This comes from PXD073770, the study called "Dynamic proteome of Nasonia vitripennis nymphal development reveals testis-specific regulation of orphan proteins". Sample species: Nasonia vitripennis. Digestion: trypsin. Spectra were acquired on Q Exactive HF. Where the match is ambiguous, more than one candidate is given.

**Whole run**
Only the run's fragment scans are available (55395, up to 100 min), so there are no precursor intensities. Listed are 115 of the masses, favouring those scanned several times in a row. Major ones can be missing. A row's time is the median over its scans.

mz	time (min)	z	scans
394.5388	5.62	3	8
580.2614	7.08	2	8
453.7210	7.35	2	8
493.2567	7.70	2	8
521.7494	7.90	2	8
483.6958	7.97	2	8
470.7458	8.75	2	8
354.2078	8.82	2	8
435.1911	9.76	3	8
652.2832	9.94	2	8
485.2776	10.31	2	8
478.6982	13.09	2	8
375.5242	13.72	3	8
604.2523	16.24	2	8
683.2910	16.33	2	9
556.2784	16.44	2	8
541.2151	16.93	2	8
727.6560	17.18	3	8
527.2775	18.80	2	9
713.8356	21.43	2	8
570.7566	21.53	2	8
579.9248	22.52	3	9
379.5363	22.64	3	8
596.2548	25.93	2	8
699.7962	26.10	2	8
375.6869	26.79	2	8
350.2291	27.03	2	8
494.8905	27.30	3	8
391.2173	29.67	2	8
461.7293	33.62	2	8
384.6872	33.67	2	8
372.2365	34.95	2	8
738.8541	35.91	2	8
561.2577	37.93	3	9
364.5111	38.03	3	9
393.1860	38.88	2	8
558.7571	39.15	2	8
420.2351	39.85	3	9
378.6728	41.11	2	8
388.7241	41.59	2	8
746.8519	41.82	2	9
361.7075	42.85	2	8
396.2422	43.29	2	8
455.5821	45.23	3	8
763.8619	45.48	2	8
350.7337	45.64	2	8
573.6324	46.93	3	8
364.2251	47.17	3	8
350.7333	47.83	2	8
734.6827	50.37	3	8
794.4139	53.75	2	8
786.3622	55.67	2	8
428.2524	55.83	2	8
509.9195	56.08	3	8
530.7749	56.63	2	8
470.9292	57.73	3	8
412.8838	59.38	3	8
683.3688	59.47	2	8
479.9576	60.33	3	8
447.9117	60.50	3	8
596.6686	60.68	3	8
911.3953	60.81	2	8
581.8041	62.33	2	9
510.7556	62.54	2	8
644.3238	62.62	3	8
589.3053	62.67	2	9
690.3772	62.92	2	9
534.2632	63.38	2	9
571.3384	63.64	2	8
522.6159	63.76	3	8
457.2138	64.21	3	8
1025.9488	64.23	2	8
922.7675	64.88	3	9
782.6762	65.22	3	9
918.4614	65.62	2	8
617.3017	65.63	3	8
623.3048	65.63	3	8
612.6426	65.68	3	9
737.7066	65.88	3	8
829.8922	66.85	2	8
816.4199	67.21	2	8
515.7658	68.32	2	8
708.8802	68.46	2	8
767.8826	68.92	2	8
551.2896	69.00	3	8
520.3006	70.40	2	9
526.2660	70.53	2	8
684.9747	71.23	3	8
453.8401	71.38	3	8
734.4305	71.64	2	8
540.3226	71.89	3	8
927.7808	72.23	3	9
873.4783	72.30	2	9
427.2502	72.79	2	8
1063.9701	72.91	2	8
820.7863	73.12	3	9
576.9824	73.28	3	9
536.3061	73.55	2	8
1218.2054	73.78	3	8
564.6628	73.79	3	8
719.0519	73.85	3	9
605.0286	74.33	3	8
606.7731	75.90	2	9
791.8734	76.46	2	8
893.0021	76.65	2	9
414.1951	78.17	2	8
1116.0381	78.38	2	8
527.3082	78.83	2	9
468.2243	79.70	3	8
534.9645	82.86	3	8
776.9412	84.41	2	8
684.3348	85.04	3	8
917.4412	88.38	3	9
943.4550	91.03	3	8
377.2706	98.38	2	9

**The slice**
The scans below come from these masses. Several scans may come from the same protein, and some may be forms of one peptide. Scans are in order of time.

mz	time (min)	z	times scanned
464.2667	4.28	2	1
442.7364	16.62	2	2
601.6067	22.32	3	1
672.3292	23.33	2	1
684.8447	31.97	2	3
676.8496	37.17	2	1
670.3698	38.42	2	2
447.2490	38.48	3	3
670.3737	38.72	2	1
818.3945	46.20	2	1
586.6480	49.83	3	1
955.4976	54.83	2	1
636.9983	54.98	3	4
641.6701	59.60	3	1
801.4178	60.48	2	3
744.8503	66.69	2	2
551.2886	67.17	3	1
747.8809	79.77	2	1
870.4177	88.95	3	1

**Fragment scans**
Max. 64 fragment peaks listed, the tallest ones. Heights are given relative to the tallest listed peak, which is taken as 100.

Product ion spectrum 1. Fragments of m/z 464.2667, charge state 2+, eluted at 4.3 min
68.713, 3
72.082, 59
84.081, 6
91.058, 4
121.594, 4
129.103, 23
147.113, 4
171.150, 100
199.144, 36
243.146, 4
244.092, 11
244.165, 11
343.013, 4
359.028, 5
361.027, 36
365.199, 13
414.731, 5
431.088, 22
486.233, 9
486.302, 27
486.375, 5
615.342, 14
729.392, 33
Ions assigned: immonium V at 72.082, immonium K-NH3 at 84.081, y(1)-H2O at 129.103, y(1) at 147.113, a(2) at 171.150, b(2) at 199.144, int GGK at 243.146, int NE at 244.092, y(2) at 244.165, y(7)^2 at 365.199, y(8)^2 at 414.731, y(5) at 486.302, y(6) at 615.342, y(7) at 729.392
Call: VVNEGGKPK
Posterior probability: 0.99
Protein: Uncharacterized protein (A0A7M7T795)

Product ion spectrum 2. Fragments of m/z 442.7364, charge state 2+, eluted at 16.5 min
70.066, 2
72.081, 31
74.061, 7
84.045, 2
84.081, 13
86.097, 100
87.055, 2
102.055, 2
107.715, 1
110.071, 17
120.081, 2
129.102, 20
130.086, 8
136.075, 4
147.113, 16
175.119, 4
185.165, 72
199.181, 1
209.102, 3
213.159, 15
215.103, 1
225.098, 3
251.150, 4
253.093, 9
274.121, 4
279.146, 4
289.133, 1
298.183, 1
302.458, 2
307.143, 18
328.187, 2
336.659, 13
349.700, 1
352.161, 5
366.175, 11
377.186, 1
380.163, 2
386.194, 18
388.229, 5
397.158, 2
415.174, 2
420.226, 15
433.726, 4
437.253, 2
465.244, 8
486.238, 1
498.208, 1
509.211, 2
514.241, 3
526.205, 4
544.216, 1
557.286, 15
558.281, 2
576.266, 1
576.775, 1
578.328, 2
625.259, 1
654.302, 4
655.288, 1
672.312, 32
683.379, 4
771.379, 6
Ions assigned: immonium V at 72.081, immonium K-NH3 at 84.081, immonium L/I at 86.097, immonium H at 110.071, y(1)-H2O at 129.102, y(1)-NH3 at 130.086, y(1) at 147.113, a(2) at 185.165, b(2) at 213.159, int VD at 215.103, int DH-CO at 225.098, int HL at 251.150, int DH at 253.093, int LC(cam) at 274.121, y(4)^2 at 279.146, y(2)-H2O at 289.133, y(2) at 307.143, b(3) at 328.187, y(5)^2 at 336.659, int VDH at 352.161, int DHL at 366.175, y(6)-H2O^2 at 377.186, y(6)^2 at 386.194, y(3) at 420.226, prec-H2O^2 at 433.726, b(4) at 465.244, int DHLC(cam) at 526.205, y(4) at 557.286, b(5) at 578.328, y(5)-H2O at 654.302, y(5)-NH3 at 655.288, y(5) at 672.312, y(6) at 771.379
Call: LVDHLC(cam)K
Posterior probability: 0.99
Protein: Uncharacterized protein (A0A7M7T795)

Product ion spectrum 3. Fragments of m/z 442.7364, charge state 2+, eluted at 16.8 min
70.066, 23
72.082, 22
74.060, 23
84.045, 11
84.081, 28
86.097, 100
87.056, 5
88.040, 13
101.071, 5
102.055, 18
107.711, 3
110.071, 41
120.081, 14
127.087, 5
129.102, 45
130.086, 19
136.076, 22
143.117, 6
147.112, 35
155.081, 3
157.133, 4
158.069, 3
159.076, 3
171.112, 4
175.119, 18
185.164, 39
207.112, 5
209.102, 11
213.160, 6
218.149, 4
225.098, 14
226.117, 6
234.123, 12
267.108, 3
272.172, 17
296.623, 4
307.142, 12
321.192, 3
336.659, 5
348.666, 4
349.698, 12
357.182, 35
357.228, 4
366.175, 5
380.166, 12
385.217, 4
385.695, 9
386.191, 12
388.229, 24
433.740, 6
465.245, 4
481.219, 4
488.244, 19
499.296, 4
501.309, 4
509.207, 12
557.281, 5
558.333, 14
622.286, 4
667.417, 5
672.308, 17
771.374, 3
Same precursor as scan 2 and at about the same time. Shared peaks include scan 2's b(4), y(1), y(2), y(4), y(5), y(5)^2, y(6) and y(6)^2.
Ions assigned: immonium V at 72.082, immonium K-NH3 at 84.081, immonium L/I at 86.097, immonium D at 88.040, immonium H at 110.071, y(1)-H2O at 129.102, y(1)-NH3 at 130.086, y(1) at 147.112, a(2) at 185.164, b(2) at 213.160, y(2) at 307.142, y(5)^2 at 336.659, int DHL at 366.175, y(6)^2 at 386.191, b(4) at 465.245, y(4) at 557.281, y(5) at 672.308, y(6) at 771.374
Call: LVDHLC(cam)K
Posterior probability: 0.99
Protein: Uncharacterized protein (A0A7M7T795)

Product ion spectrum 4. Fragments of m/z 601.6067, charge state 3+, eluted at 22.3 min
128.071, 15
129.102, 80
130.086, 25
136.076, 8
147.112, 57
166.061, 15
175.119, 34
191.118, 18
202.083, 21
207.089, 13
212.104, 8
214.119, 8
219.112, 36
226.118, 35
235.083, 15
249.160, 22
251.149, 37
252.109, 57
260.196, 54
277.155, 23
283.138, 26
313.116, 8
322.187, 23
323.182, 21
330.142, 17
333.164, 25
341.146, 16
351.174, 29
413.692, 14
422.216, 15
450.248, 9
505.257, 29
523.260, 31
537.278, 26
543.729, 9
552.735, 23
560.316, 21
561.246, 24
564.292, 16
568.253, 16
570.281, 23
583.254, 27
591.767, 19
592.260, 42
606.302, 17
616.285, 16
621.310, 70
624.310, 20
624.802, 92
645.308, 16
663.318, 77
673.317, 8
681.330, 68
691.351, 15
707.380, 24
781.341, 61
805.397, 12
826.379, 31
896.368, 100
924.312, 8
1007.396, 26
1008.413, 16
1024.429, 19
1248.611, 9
Ions assigned: y(1) at 175.119, b(2) at 251.149, int GPQ at 283.138, y(2) at 322.187, int PQD at 341.146, y(3) at 450.248, b(6) at 537.278, y(9)-NH3^2 at 552.735, y(9)^2 at 561.246, y(4) at 564.292, b(7)-H2O at 606.302, y(5) at 621.310, b(7) at 624.310, b(8)-H2O at 663.318, b(8) at 681.330, y(6) at 781.341, y(7) at 896.368, y(8)-NH3 at 1007.396, y(8) at 1024.429
Call: IHTGGASGPQDC(cam)GNQFR selected as M+1
Posterior probability: 0.99
Protein: a variant or close relative of Uncharacterized protein (A0A7M7T795)

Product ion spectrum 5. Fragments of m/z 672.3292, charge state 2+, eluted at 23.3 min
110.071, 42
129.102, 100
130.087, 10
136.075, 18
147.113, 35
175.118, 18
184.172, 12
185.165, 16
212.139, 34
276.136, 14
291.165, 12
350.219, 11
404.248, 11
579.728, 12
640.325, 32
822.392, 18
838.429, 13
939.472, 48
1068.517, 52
Ions assigned: y(1)-H2O at 129.102, y(1)-NH3 at 130.087, immonium Y at 136.075, y(1) at 147.113, b(2)-CH4SO at 212.139, b(2) at 276.136, y(3) at 291.165, y(4) at 404.248, prec-CH4SO^2 at 640.325, y(8) at 838.429, y(9) at 939.472, y(10) at 1068.517
Call: M(ox)KETAEAYLGSK
Posterior probability: 0.99
Protein: a variant or close relative of Uncharacterized protein (A0A7M7T795)

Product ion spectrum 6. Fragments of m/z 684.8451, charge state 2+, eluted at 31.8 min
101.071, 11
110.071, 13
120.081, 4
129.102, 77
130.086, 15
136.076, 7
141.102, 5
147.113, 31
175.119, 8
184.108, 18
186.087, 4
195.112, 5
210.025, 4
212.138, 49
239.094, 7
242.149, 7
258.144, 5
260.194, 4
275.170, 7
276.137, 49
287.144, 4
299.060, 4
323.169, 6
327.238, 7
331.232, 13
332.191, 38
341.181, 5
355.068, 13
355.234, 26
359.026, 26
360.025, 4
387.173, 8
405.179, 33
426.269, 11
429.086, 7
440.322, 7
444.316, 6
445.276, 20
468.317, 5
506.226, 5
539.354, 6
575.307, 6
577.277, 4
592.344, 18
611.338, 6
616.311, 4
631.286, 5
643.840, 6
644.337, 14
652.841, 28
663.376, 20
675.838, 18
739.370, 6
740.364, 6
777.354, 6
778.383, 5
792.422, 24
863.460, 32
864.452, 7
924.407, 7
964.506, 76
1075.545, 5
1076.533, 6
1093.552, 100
Ions assigned: immonium Q at 101.071, immonium F at 120.081, y(1)-H2O at 129.102, y(1)-NH3 at 130.086, y(1) at 147.113, int GQ at 186.087, b(2)-CH4SO at 212.138, y(2)-NH3 at 258.144, y(2) at 275.170, b(2) at 276.137, y(3) at 332.191, b(3)-CH4SO at 341.181, b(3)-H2O at 387.173, b(3) at 405.179, y(4) at 445.276, b(4) at 506.226, y(5) at 592.344, prec-CH4SO^2 at 652.841, y(6) at 663.376, prec-H2O^2 at 675.838, y(7) at 792.422, y(8) at 863.460, b(8) at 924.407, y(9) at 964.506, y(10)-H2O at 1075.545, y(10)-NH3 at 1076.533, y(10) at 1093.552
Call: M(ox)KETAEAFLGQK
Posterior probability: 0.99
Protein: Uncharacterized protein (A0A7M7T795)

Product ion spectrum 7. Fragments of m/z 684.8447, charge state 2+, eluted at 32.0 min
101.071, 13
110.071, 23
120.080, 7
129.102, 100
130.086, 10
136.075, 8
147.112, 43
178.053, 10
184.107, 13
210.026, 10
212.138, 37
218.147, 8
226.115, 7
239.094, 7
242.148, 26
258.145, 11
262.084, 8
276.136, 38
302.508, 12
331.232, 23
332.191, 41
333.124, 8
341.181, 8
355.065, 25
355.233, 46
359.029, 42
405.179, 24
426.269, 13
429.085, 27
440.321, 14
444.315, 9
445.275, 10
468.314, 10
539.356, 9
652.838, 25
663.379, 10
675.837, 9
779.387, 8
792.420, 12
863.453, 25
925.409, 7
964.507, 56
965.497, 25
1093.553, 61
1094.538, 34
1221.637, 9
Same precursor as scan 6 and at about the same time. The peaks in common include scan 6's y(1), y(3), y(4), y(6), y(7), y(8), y(9) and y(10).
Ions assigned: immonium Q at 101.071, immonium F at 120.080, y(1)-H2O at 129.102, y(1)-NH3 at 130.086, y(1) at 147.112, b(2)-CH4SO at 212.138, y(2)-NH3 at 258.145, b(2) at 276.136, y(3) at 332.191, b(3)-CH4SO at 341.181, b(3) at 405.179, y(4) at 445.275, y(6) at 663.379, prec-H2O^2 at 675.837, y(7) at 792.420, y(8) at 863.453, y(9) at 964.507, y(10) at 1093.553, y(11) at 1221.637
Call: M(ox)KETAEAFLGQK
Posterior probability: 0.99
Protein: Uncharacterized protein (A0A7M7T795)

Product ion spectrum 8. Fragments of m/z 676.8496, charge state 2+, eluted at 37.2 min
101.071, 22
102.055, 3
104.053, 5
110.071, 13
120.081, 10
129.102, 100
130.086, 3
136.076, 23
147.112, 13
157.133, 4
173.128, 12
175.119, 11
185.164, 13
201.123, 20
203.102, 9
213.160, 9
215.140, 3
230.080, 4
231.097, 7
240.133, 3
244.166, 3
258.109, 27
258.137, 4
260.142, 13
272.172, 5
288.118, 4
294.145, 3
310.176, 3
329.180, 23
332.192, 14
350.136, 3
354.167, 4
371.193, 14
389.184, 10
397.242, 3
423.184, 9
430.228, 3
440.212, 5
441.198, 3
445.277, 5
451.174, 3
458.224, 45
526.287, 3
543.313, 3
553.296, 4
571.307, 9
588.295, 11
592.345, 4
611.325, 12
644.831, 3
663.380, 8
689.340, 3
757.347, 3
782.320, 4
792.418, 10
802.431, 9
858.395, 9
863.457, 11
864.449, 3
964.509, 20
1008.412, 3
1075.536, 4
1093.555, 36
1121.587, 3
Against scan 7, this peptide measures about 15.99 Da lighter. Recurring here: that scan's y(1), y(3), y(4), y(6), y(7), y(8), y(9) and y(10). Shifted by that mass: that scan's b(2) to 260.142, b(3) to 389.184.
Ions assigned: immonium Q at 101.071, immonium E at 102.055, immonium M at 104.053, immonium F at 120.081, y(1)-H2O at 129.102, y(1)-NH3 at 130.086, y(1) at 147.112, b(2) at 260.142, y(3) at 332.192, b(3) at 389.184, int KETA at 430.228, y(4) at 445.277, y(5) at 592.345, y(11)^2 at 611.325, y(6) at 663.380, y(7) at 792.418, y(8) at 863.457, y(9) at 964.509, y(10)-H2O at 1075.536, y(10) at 1093.555
Call: MKETAEAFLGQK
Posterior probability: 0.99
Protein: Uncharacterized protein (A0A7M7T795)
Further peaks fit a co-eluting peptide: TEGYVITPNTEK/2 at m/z 676.35, with b(2) at 231.097, b(3) at 288.118, y(5) at 588.295, y(6) at 689.340, y(7) at 802.431, y(10) at 1121.587

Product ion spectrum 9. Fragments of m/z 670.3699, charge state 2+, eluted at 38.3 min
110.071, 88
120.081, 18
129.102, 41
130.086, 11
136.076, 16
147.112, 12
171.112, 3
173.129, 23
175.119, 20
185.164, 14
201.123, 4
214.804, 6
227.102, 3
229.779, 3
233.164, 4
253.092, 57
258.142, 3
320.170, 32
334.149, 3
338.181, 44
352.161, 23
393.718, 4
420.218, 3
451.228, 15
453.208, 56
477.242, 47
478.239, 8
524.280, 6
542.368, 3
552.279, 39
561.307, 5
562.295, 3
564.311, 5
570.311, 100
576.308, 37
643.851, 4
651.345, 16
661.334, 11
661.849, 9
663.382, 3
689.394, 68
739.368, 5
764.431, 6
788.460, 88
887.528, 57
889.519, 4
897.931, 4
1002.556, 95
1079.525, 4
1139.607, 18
Ions assigned: immonium H at 110.071, a(2) at 173.129, y(1) at 175.119, b(2) at 201.123, int HD at 253.092, b(3)-H2O at 320.170, b(3) at 338.181, int HDV at 352.161, y(4) at 420.218, int HDVV at 451.228, b(4) at 453.208, y(5) at 477.242, a(5) at 524.280, b(5) at 552.279, y(11)-H2O^2 at 561.307, y(11)^2 at 570.311, y(6) at 576.308, b(6) at 651.345, prec-NH3^2 at 661.849, y(7) at 689.394, b(7) at 764.431, y(8) at 788.460, y(9) at 887.528, y(10) at 1002.556, y(11) at 1139.607
Call: SIHDVVLVGGSTR
Posterior probability: 0.99
Protein: Uncharacterized protein (A0A7M7T795)

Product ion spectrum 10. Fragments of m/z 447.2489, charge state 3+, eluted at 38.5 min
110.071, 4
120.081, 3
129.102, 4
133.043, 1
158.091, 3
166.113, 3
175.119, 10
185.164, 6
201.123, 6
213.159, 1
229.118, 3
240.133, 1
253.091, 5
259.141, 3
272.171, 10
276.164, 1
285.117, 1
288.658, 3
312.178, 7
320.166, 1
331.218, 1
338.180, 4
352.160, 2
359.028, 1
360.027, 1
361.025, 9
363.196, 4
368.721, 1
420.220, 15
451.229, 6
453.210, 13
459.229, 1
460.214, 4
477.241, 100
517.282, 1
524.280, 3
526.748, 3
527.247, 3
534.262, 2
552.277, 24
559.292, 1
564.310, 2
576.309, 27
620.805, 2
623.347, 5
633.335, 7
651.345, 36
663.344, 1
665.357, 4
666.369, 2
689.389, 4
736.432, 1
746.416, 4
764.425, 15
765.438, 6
The same neutral mass as scan 9, in a different charge state and at about the same time. Recurring here: that scan's b(5), b(6), b(7), y(1), y(4), y(5), y(6) and y(7).
Ions assigned: immonium H at 110.071, y(1)-NH3 at 158.091, y(1) at 175.119, int VL-CO at 185.164, b(2) at 201.123, int VL at 213.159, int HD at 253.091, y(2)-NH3 at 259.141, y(2) at 276.164, y(6)^2 at 288.658, b(3)-H2O at 320.166, b(3) at 338.180, int HDV at 352.160, y(3) at 363.196, y(4) at 420.220, int HDVV at 451.229, b(4) at 453.210, y(5)-H2O at 459.229, y(5)-NH3 at 460.214, y(5) at 477.241, a(5) at 524.280, b(5)-H2O at 534.262, b(5) at 552.277, y(6) at 576.309, a(6) at 623.347, b(6)-H2O at 633.335, b(6) at 651.345, y(7) at 689.389, a(7) at 736.432, b(7)-H2O at 746.416, b(7) at 764.425
Call: SIHDVVLVGGSTR
Posterior probability: 0.99
Protein: Uncharacterized protein (A0A7M7T795)

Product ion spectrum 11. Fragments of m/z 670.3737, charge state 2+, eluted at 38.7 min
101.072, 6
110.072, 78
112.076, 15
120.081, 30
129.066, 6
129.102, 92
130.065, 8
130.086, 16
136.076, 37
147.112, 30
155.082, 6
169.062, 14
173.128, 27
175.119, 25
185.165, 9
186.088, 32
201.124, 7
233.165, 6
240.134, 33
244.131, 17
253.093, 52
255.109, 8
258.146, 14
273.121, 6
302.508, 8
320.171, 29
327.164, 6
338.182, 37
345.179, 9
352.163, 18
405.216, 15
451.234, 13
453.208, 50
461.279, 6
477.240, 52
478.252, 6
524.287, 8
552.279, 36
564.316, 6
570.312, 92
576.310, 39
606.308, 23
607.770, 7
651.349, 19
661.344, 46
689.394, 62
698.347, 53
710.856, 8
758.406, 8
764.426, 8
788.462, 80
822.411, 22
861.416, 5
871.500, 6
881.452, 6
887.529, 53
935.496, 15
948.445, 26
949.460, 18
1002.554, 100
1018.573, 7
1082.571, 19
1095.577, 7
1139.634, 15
Same precursor as scan 9 and at about the same time. Recurring here: that scan's y(1), y(5), y(6), y(7), y(8), y(9), y(10) and y(11)^2.
Ions assigned: immonium H at 110.072, a(2) at 173.128, y(1) at 175.119, b(2) at 201.124, int HD at 253.093, b(3)-H2O at 320.171, b(3) at 338.182, int HDV at 352.163, b(4) at 453.208, y(5) at 477.240, b(5) at 552.279, y(11)^2 at 570.312, y(6) at 576.310, b(6) at 651.349, y(7) at 689.394, b(7) at 764.426, y(8) at 788.462, y(9) at 887.529, y(10) at 1002.554, y(11) at 1139.634
Call: SIHDVVLVGGSTR
Posterior probability: 0.90
Protein: Uncharacterized protein (A0A7M7T795)

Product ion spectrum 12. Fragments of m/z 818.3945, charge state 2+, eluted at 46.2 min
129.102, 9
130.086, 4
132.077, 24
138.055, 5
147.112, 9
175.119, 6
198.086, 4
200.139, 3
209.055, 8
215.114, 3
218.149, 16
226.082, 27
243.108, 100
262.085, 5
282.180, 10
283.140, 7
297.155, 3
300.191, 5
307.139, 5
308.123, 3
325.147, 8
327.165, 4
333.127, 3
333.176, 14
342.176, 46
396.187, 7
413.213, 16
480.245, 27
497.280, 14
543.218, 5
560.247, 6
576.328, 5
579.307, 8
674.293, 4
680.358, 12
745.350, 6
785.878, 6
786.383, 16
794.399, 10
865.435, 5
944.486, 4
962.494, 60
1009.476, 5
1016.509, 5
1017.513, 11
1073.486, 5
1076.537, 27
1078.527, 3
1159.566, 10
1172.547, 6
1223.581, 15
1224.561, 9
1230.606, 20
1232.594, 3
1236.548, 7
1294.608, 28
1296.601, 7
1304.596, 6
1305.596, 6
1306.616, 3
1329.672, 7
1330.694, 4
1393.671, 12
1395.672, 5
Ions assigned: y(1)-H2O at 129.102, y(1)-NH3 at 130.086, y(1) at 147.112, y(2)-H2O at 200.139, a(2) at 215.114, y(2) at 218.149, b(2)-NH3 at 226.082, b(2) at 243.108, int M(ox)N at 262.085, int NPA at 283.140, b(3)-NH3 at 325.147, y(3) at 333.176, b(3) at 342.176, b(4)-NH3 at 396.187, b(4) at 413.213, y(4) at 480.245, b(5)-NH3 at 543.218, b(5) at 560.247, y(5) at 579.307, b(6) at 674.293, y(6) at 680.358, y(7) at 794.399, y(8) at 865.435, y(9)-H2O at 944.486, y(9) at 962.494, y(10) at 1076.537, y(11)-CH4SO at 1159.566, y(11) at 1223.581, y(12)-CH4SO at 1230.606, y(12) at 1294.608, y(13)-CH4SO at 1329.672, y(13) at 1393.671
Call: NQVAM(ox)NPANTVFDAK
Posterior probability: 0.99
Protein: a variant or close relative of Uncharacterized protein (A0A7M7T795)

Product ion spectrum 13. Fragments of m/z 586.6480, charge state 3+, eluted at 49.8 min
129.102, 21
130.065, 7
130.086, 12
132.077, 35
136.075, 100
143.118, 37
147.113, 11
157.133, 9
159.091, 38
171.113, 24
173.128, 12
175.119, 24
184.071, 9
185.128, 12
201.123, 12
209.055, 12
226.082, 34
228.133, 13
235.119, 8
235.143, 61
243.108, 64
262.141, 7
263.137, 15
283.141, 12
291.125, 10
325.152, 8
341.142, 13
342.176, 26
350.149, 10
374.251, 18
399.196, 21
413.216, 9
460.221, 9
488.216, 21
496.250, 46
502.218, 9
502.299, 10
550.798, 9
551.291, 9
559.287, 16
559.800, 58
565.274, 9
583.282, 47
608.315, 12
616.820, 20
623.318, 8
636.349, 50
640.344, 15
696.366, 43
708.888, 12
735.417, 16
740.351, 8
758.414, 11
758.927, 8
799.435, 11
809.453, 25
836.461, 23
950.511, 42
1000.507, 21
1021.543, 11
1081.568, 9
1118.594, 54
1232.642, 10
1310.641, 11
Ions assigned: y(1) at 175.119, b(2)-NH3 at 226.082, b(2) at 243.108, int NPA at 283.141, b(3)-NH3 at 325.152, b(3) at 342.176, y(3) at 374.251, b(4) at 413.216, y(10)-H2O^2 at 550.798, y(10)-NH3^2 at 551.291, y(10)^2 at 559.800, y(11)-NH3^2 at 608.315, y(11)^2 at 616.820, b(6)-NH3 at 623.318, y(5) at 636.349, b(6) at 640.344, y(13)^2 at 708.888, y(6) at 735.417, y(14)^2 at 758.414, y(7) at 836.461, y(8) at 950.511, y(9) at 1021.543, y(10) at 1118.594, y(11) at 1232.642
Call: NQVALNPANTVFDAKR
Posterior probability: 0.99
Protein: Uncharacterized protein (A0A7M7T795)
Further peaks fit a co-eluting peptide: VYWDNGSQIISPHDK/3 at m/z 586.95, with y(1) at 147.113, y(2) at 262.141, b(2) at 263.137, y(3) at 399.196, y(4) at 496.250, y(5) at 583.282, y(6) at 696.366, y(7) at 809.453, y(10) at 1081.568, y(12) at 1310.641

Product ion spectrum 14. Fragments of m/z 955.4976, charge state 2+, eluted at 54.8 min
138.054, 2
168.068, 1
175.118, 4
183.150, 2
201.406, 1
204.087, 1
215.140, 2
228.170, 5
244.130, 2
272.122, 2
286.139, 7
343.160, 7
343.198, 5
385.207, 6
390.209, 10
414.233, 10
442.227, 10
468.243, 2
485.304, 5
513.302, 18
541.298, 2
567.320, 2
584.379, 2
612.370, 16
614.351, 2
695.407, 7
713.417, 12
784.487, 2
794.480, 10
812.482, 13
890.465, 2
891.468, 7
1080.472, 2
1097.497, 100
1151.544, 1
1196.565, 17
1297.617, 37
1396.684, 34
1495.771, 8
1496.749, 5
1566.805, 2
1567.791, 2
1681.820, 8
Ions assigned: y(1) at 175.118, b(2) at 228.170, int KD at 244.130, int DAV at 286.139, b(3) at 343.198, int DAVV at 385.207, y(3) at 390.209, b(4) at 414.233, a(5) at 485.304, b(5) at 513.302, a(6) at 584.379, b(6) at 612.370, b(7)-H2O at 695.407, b(7) at 713.417, a(8) at 784.487, b(8)-H2O at 794.480, b(8) at 812.482, y(9)-NH3 at 1080.472, y(9) at 1097.497, y(10) at 1196.565, y(11) at 1297.617, y(12) at 1396.684, y(15) at 1681.820
Call: VKDAVVTVPAYFNDSQR selected as M+1
Posterior probability: 0.99
Protein: Uncharacterized protein (A0A7M7T795)

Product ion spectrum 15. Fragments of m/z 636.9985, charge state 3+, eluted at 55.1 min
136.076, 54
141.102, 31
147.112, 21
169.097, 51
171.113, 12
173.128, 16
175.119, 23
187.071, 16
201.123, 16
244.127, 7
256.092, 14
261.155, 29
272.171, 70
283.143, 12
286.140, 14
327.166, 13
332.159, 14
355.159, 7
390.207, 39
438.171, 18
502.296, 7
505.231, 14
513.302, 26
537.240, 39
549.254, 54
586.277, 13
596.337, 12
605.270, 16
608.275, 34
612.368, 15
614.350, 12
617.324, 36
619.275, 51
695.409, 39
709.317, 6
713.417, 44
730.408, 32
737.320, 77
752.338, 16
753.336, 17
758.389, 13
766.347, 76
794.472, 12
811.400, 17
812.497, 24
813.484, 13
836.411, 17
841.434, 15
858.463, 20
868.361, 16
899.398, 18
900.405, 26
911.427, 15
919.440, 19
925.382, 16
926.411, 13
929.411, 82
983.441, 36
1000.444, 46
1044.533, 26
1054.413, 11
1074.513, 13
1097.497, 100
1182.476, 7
Ions assigned: immonium Y at 136.076, int PA-CO at 141.102, int PA at 169.097, int AV at 171.113, int VT-CO at 173.128, y(1) at 175.119, int DA at 187.071, int VT at 201.123, int KD at 244.127, int DAV at 286.140, int PAY at 332.159, y(3) at 390.207, y(4) at 505.231, b(5) at 513.302, y(9)^2 at 549.254, b(6) at 612.368, y(5) at 619.275, b(7)-H2O at 695.409, b(7) at 713.417, y(6) at 766.347, b(8)-H2O at 794.472, b(8) at 812.497, y(7) at 929.411, y(8) at 1000.444, y(9) at 1097.497
Call: VKDAVVTVPAYFNDSQR
Posterior probability: 0.99
Protein: Uncharacterized protein (A0A7M7T795)

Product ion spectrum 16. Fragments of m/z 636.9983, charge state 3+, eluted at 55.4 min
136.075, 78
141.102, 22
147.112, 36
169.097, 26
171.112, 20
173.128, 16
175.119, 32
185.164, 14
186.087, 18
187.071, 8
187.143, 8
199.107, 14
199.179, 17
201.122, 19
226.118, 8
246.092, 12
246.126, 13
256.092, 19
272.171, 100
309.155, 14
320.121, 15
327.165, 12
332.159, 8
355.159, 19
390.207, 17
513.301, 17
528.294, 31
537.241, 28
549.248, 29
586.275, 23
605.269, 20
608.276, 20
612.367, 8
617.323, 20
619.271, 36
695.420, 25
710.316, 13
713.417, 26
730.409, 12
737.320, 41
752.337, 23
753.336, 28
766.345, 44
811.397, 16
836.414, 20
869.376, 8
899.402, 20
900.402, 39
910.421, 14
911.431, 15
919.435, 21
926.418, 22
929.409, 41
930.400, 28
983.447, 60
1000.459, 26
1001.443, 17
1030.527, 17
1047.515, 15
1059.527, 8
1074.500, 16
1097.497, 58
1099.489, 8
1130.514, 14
The same precursor as scan 15 and at about the same time. The peaks in common include scan 15's b(7), y(1), y(3), y(5), y(6), y(7), y(9) and y(9)^2.
Ions assigned: immonium Y at 136.075, y(1) at 175.119, b(4)-NH3^2 at 199.107, int PAY at 332.159, y(3) at 390.207, b(5) at 513.301, y(9)^2 at 549.248, b(6) at 612.367, y(5) at 619.271, b(7) at 713.417, y(6) at 766.345, y(7) at 929.409, y(9) at 1097.497
Call: VKDAVVTVPAYFNDSQR
Posterior probability: 0.99
Protein: Uncharacterized protein (A0A7M7T795)

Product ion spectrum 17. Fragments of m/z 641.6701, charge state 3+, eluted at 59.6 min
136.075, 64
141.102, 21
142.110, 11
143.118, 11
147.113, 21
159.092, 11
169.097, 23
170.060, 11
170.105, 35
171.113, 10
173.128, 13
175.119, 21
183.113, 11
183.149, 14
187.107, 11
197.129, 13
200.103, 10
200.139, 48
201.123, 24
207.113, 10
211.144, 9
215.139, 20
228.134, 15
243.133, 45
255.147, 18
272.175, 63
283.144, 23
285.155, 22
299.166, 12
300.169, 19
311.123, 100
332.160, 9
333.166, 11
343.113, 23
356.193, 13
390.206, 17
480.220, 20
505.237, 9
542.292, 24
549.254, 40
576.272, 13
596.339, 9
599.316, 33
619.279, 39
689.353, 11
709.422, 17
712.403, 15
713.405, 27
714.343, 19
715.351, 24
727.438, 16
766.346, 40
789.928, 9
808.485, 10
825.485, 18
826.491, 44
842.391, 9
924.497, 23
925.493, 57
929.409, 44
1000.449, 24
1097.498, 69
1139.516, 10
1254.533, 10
Ions assigned: immonium Y at 136.075, y(1) at 175.119, b(2)-NH3 at 211.144, int PAY at 332.160, y(3) at 390.206, y(4) at 505.237, y(9)^2 at 549.254, y(5) at 619.279, b(7)-H2O at 709.422, b(7) at 727.438, y(6) at 766.346, b(8)-H2O at 808.485, y(7) at 929.409, y(8) at 1000.449, y(9) at 1097.498
Call: VKDAVITVPAYFNDSQR
Posterior probability: 0.99
Protein: a variant or close relative of Uncharacterized protein (A0A7M7T795)

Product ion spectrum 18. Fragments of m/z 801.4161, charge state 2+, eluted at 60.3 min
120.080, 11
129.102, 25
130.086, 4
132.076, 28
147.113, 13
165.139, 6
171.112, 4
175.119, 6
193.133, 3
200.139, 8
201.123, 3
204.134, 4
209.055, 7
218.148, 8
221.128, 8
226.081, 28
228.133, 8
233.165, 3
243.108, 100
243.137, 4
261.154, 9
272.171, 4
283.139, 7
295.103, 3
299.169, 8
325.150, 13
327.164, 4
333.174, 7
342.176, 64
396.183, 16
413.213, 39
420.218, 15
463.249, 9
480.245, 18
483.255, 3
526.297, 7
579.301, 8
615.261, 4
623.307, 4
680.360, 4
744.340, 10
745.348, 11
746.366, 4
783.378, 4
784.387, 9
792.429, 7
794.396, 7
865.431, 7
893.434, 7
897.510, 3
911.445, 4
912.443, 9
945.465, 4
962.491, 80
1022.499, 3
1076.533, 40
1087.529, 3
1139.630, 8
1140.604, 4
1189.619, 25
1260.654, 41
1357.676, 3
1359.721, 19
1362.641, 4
Against scan 13, this peptide measures about 156.10 Da lighter. Shared peaks include scan 13's b(2), b(3) and b(4). Moved by the same mass: that scan's y(3) to 218.148 (y(2) here), y(5) to 480.245 (y(4) here), y(7) to 680.360 (y(6) here), y(8) to 794.396 (y(7) here), y(9) to 865.431 (y(8) here).
Ions assigned: immonium F at 120.080, y(1)-H2O at 129.102, y(1)-NH3 at 130.086, y(1) at 147.113, int VA at 171.112, y(2)-H2O at 200.139, y(2)-NH3 at 201.123, y(2) at 218.148, b(2)-NH3 at 226.081, int QV at 228.133, b(2) at 243.108, int NPA at 283.139, int QVA at 299.169, b(3)-NH3 at 325.150, y(3) at 333.174, b(3) at 342.176, b(4)-NH3 at 396.183, b(4) at 413.213, y(4) at 480.245, int PANTV at 483.255, b(5) at 526.297, b(6)-NH3 at 623.307, y(6) at 680.360, y(7) at 794.396, y(8) at 865.431, y(9)-NH3 at 945.465, y(9) at 962.491, y(10) at 1076.533, y(11) at 1189.619, y(12) at 1260.654, y(13) at 1359.721
Call: NQVALNPANTVFDAK
Posterior probability: 0.99
Protein: Uncharacterized protein (A0A7M7T795)

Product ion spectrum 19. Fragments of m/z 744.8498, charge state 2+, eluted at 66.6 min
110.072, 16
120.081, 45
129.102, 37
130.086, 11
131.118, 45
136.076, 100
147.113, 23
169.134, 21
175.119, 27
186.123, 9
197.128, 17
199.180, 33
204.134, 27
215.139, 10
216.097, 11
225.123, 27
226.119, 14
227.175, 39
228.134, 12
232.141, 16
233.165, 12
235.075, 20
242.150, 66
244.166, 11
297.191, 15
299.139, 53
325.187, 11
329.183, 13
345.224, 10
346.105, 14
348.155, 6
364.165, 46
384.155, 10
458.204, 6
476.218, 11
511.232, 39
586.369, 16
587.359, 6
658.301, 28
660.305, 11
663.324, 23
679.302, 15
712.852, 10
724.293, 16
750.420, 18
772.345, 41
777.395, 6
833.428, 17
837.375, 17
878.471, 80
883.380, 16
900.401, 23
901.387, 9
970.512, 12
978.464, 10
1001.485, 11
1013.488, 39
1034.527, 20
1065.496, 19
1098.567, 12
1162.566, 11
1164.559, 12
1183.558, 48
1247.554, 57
Ions assigned: immonium F at 120.081, y(1)-H2O at 129.102, y(1)-NH3 at 130.086, y(1) at 147.113, y(2)-H2O at 186.123, y(2) at 204.134, b(2)-NH3 at 225.123, b(2) at 242.150, b(3) at 329.183, y(3) at 364.165, b(4)-H2O at 458.204, b(4) at 476.218, y(4) at 511.232, y(5) at 658.301, y(11)-H2O^2 at 679.302, prec-CH4SO^2 at 712.852, y(6) at 772.345, y(7)-NH3 at 883.380, y(7) at 900.401, b(8) at 978.464, y(8) at 1013.488, y(10)-CH4SO at 1183.558, y(10) at 1247.554
Call: IQSM(ox)LQNFFC(cam)GK
Posterior probability: 0.99
Protein: Uncharacterized protein (A0A7M7T795)

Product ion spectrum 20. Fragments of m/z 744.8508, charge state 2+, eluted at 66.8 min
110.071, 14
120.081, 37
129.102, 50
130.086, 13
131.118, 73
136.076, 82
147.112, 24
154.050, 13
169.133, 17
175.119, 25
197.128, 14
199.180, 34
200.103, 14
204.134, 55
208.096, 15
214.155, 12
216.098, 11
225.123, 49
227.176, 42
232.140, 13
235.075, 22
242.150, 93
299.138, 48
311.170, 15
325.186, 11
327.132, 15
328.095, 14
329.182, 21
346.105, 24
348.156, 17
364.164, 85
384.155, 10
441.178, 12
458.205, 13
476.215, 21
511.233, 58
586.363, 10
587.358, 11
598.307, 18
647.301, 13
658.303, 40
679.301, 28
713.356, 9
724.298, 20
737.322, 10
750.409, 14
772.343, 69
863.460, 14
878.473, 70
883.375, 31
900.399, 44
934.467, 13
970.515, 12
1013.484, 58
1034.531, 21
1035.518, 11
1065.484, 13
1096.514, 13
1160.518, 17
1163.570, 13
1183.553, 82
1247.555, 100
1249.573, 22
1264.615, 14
Same precursor as scan 19 and at about the same time. Recurring here: that scan's y(2), y(3), y(4), y(5), y(6), y(7), y(8) and y(10).
Ions assigned: immonium F at 120.081, y(1)-H2O at 129.102, y(1)-NH3 at 130.086, y(1) at 147.112, y(2) at 204.134, a(2) at 214.155, int QS at 216.098, b(2)-NH3 at 225.123, int SM(ox) at 235.075, b(2) at 242.150, b(3)-H2O at 311.170, b(3) at 329.182, int SM(ox)L at 348.156, y(3) at 364.164, b(4)-H2O at 458.205, b(4) at 476.215, y(4) at 511.233, y(5) at 658.303, y(11)-H2O^2 at 679.301, y(6) at 772.343, y(7)-NH3 at 883.375, y(7) at 900.399, y(8) at 1013.484, y(9) at 1160.518, y(10)-CH4SO at 1183.553, y(10) at 1247.555
Call: IQSM(ox)LQNFFC(cam)GK
Posterior probability: 0.99
Protein: Uncharacterized protein (A0A7M7T795)

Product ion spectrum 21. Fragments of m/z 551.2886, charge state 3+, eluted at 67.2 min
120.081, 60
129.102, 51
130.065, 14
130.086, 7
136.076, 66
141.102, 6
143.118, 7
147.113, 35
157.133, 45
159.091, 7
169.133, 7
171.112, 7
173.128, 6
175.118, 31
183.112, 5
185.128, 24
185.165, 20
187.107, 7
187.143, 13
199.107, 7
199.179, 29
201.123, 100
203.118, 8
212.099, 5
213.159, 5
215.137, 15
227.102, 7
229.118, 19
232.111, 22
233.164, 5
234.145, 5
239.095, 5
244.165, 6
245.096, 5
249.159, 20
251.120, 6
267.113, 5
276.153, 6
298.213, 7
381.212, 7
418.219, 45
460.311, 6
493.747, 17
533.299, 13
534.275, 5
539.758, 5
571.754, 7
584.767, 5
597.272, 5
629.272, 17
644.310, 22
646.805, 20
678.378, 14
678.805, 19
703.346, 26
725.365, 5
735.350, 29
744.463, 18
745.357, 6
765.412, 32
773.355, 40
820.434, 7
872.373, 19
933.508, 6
Ions assigned: immonium F at 120.081, y(1)-H2O at 129.102, y(1)-NH3 at 130.086, y(1) at 147.113, b(3) at 418.219, y(4) at 460.311, b(5) at 644.310, y(6) at 678.378, a(6) at 745.357, y(7) at 765.412, b(6) at 773.355
Call: RFNPEEISSMVLTK selected as M+1
Posterior probability: 0.99
Protein: Uncharacterized protein (A0A7M7T795)

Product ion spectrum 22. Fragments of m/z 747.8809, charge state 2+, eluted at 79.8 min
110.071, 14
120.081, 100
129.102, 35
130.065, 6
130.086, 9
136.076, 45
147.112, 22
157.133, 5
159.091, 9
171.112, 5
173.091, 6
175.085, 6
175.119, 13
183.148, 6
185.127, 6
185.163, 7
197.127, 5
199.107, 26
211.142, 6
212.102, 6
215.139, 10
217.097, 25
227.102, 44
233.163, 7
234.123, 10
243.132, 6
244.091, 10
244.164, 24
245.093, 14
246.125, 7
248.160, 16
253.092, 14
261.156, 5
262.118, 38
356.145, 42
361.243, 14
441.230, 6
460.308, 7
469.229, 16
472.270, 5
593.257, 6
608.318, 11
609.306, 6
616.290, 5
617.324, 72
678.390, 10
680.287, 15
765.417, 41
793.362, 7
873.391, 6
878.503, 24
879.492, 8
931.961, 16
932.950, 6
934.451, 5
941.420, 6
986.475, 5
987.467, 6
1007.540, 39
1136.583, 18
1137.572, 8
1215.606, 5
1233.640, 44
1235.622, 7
Ions assigned: immonium F at 120.081, y(1)-H2O at 129.102, y(1)-NH3 at 130.086, y(1) at 147.112, int LT-H2O at 197.127, int PE-CO at 199.107, int NP at 212.102, int LT at 215.139, int PE at 227.102, a(2) at 234.123, int EI at 243.132, b(2)-NH3 at 245.093, y(2) at 248.160, b(2) at 262.118, int PEE at 356.145, y(3) at 361.243, y(4) at 460.308, int PEEI at 469.229, y(11)-H2O^2 at 608.318, y(11)^2 at 617.324, y(6) at 678.390, y(7) at 765.417, y(8) at 878.503, y(9) at 1007.540, y(10) at 1136.583, y(11) at 1233.640
Call: FNPEEISSMVLTK
Posterior probability: 0.99
Protein: Uncharacterized protein (A0A7M7T795)

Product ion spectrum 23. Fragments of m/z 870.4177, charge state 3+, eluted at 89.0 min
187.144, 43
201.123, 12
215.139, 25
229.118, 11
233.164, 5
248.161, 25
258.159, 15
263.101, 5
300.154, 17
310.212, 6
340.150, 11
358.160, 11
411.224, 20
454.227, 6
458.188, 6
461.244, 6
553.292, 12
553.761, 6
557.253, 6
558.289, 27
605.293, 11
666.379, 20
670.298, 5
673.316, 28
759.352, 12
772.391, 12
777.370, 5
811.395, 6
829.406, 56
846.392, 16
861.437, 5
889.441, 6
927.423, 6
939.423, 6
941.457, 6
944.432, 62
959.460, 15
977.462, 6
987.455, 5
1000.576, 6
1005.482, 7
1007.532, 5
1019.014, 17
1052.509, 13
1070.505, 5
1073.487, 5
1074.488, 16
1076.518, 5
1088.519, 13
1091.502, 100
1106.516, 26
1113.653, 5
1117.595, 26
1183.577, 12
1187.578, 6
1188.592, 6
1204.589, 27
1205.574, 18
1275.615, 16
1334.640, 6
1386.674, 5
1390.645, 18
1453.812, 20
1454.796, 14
Ions assigned: a(2) at 187.144, int LS at 201.123, b(2) at 215.139, int ID at 229.118, y(2) at 248.161, int FD at 263.101, int IDA at 300.154, int EID-H2O at 340.150, int EID at 358.160, y(3) at 411.224, y(4) at 558.289, y(5) at 673.316, b(8)-H2O at 759.352, y(6) at 772.391, b(8) at 777.370, y(7)-H2O at 811.395, y(7) at 829.406, b(9)-H2O at 846.392, y(8)-NH3 at 927.423, y(8) at 944.432, b(10)-H2O at 959.460, b(10) at 977.462, y(9)-H2O at 1073.487, y(9)-NH3 at 1074.488, b(11)-H2O at 1088.519, y(9) at 1091.502, b(11) at 1106.516, y(10)-NH3 at 1187.578, y(10)-NH3 13C at 1188.592, y(10) at 1204.589, y(11) at 1275.615, b(13) at 1334.640, y(12) at 1390.645
Call: TLSSSTEASIEIDALFDGVDFYTK
Posterior probability: 0.99
Protein: Uncharacterized protein (A0A7M7T795)

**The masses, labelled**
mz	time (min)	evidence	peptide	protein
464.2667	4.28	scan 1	VVNEGGKPK	Uncharacterized protein (A0A7M7T795)
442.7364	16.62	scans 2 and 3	LVDHLC(cam)K	Uncharacterized protein (A0A7M7T795)
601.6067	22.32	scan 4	IHTGGASGPQDC(cam)GNQFR selected as M+1	a variant or close relative of Uncharacterized protein (A0A7M7T795)
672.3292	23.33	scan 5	M(ox)KETAEAYLGSK	a variant or close relative of Uncharacterized protein (A0A7M7T795)
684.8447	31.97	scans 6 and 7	M(ox)KETAEAFLGQK	Uncharacterized protein (A0A7M7T795)
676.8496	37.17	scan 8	MKETAEAFLGQK	Uncharacterized protein (A0A7M7T795)
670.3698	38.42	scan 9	SIHDVVLVGGSTR	Uncharacterized protein (A0A7M7T795)
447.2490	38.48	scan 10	SIHDVVLVGGSTR	Uncharacterized protein (A0A7M7T795)
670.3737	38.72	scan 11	SIHDVVLVGGSTR	Uncharacterized protein (A0A7M7T795)
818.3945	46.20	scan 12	NQVAM(ox)NPANTVFDAK	a variant or close relative of Uncharacterized protein (A0A7M7T795)
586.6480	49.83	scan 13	NQVALNPANTVFDAKR	Uncharacterized protein (A0A7M7T795)
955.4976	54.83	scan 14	VKDAVVTVPAYFNDSQR selected as M+1	Uncharacterized protein (A0A7M7T795)
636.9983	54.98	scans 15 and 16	VKDAVVTVPAYFNDSQR	Uncharacterized protein (A0A7M7T795)
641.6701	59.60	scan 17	VKDAVITVPAYFNDSQR	a variant or close relative of Uncharacterized protein (A0A7M7T795)
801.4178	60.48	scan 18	NQVALNPANTVFDAK	Uncharacterized protein (A0A7M7T795)
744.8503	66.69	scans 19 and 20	IQSM(ox)LQNFFC(cam)GK	Uncharacterized protein (A0A7M7T795)
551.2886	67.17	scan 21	RFNPEEISSMVLTK selected as M+1	Uncharacterized protein (A0A7M7T795)
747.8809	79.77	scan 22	FNPEEISSMVLTK	Uncharacterized protein (A0A7M7T795)
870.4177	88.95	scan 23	TLSSSTEASIEIDALFDGVDFYTK	Uncharacterized protein (A0A7M7T795)

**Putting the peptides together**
- Scans 1, 2, 3, 4, 5, 6, 7, 8, 9, 10, 11, 12, 13, 14, 15, 16, 17, 18, 19, 20, 21, 22 and 23: 15 peptides of Uncharacterized protein (A0A7M7T795) or of its close relatives.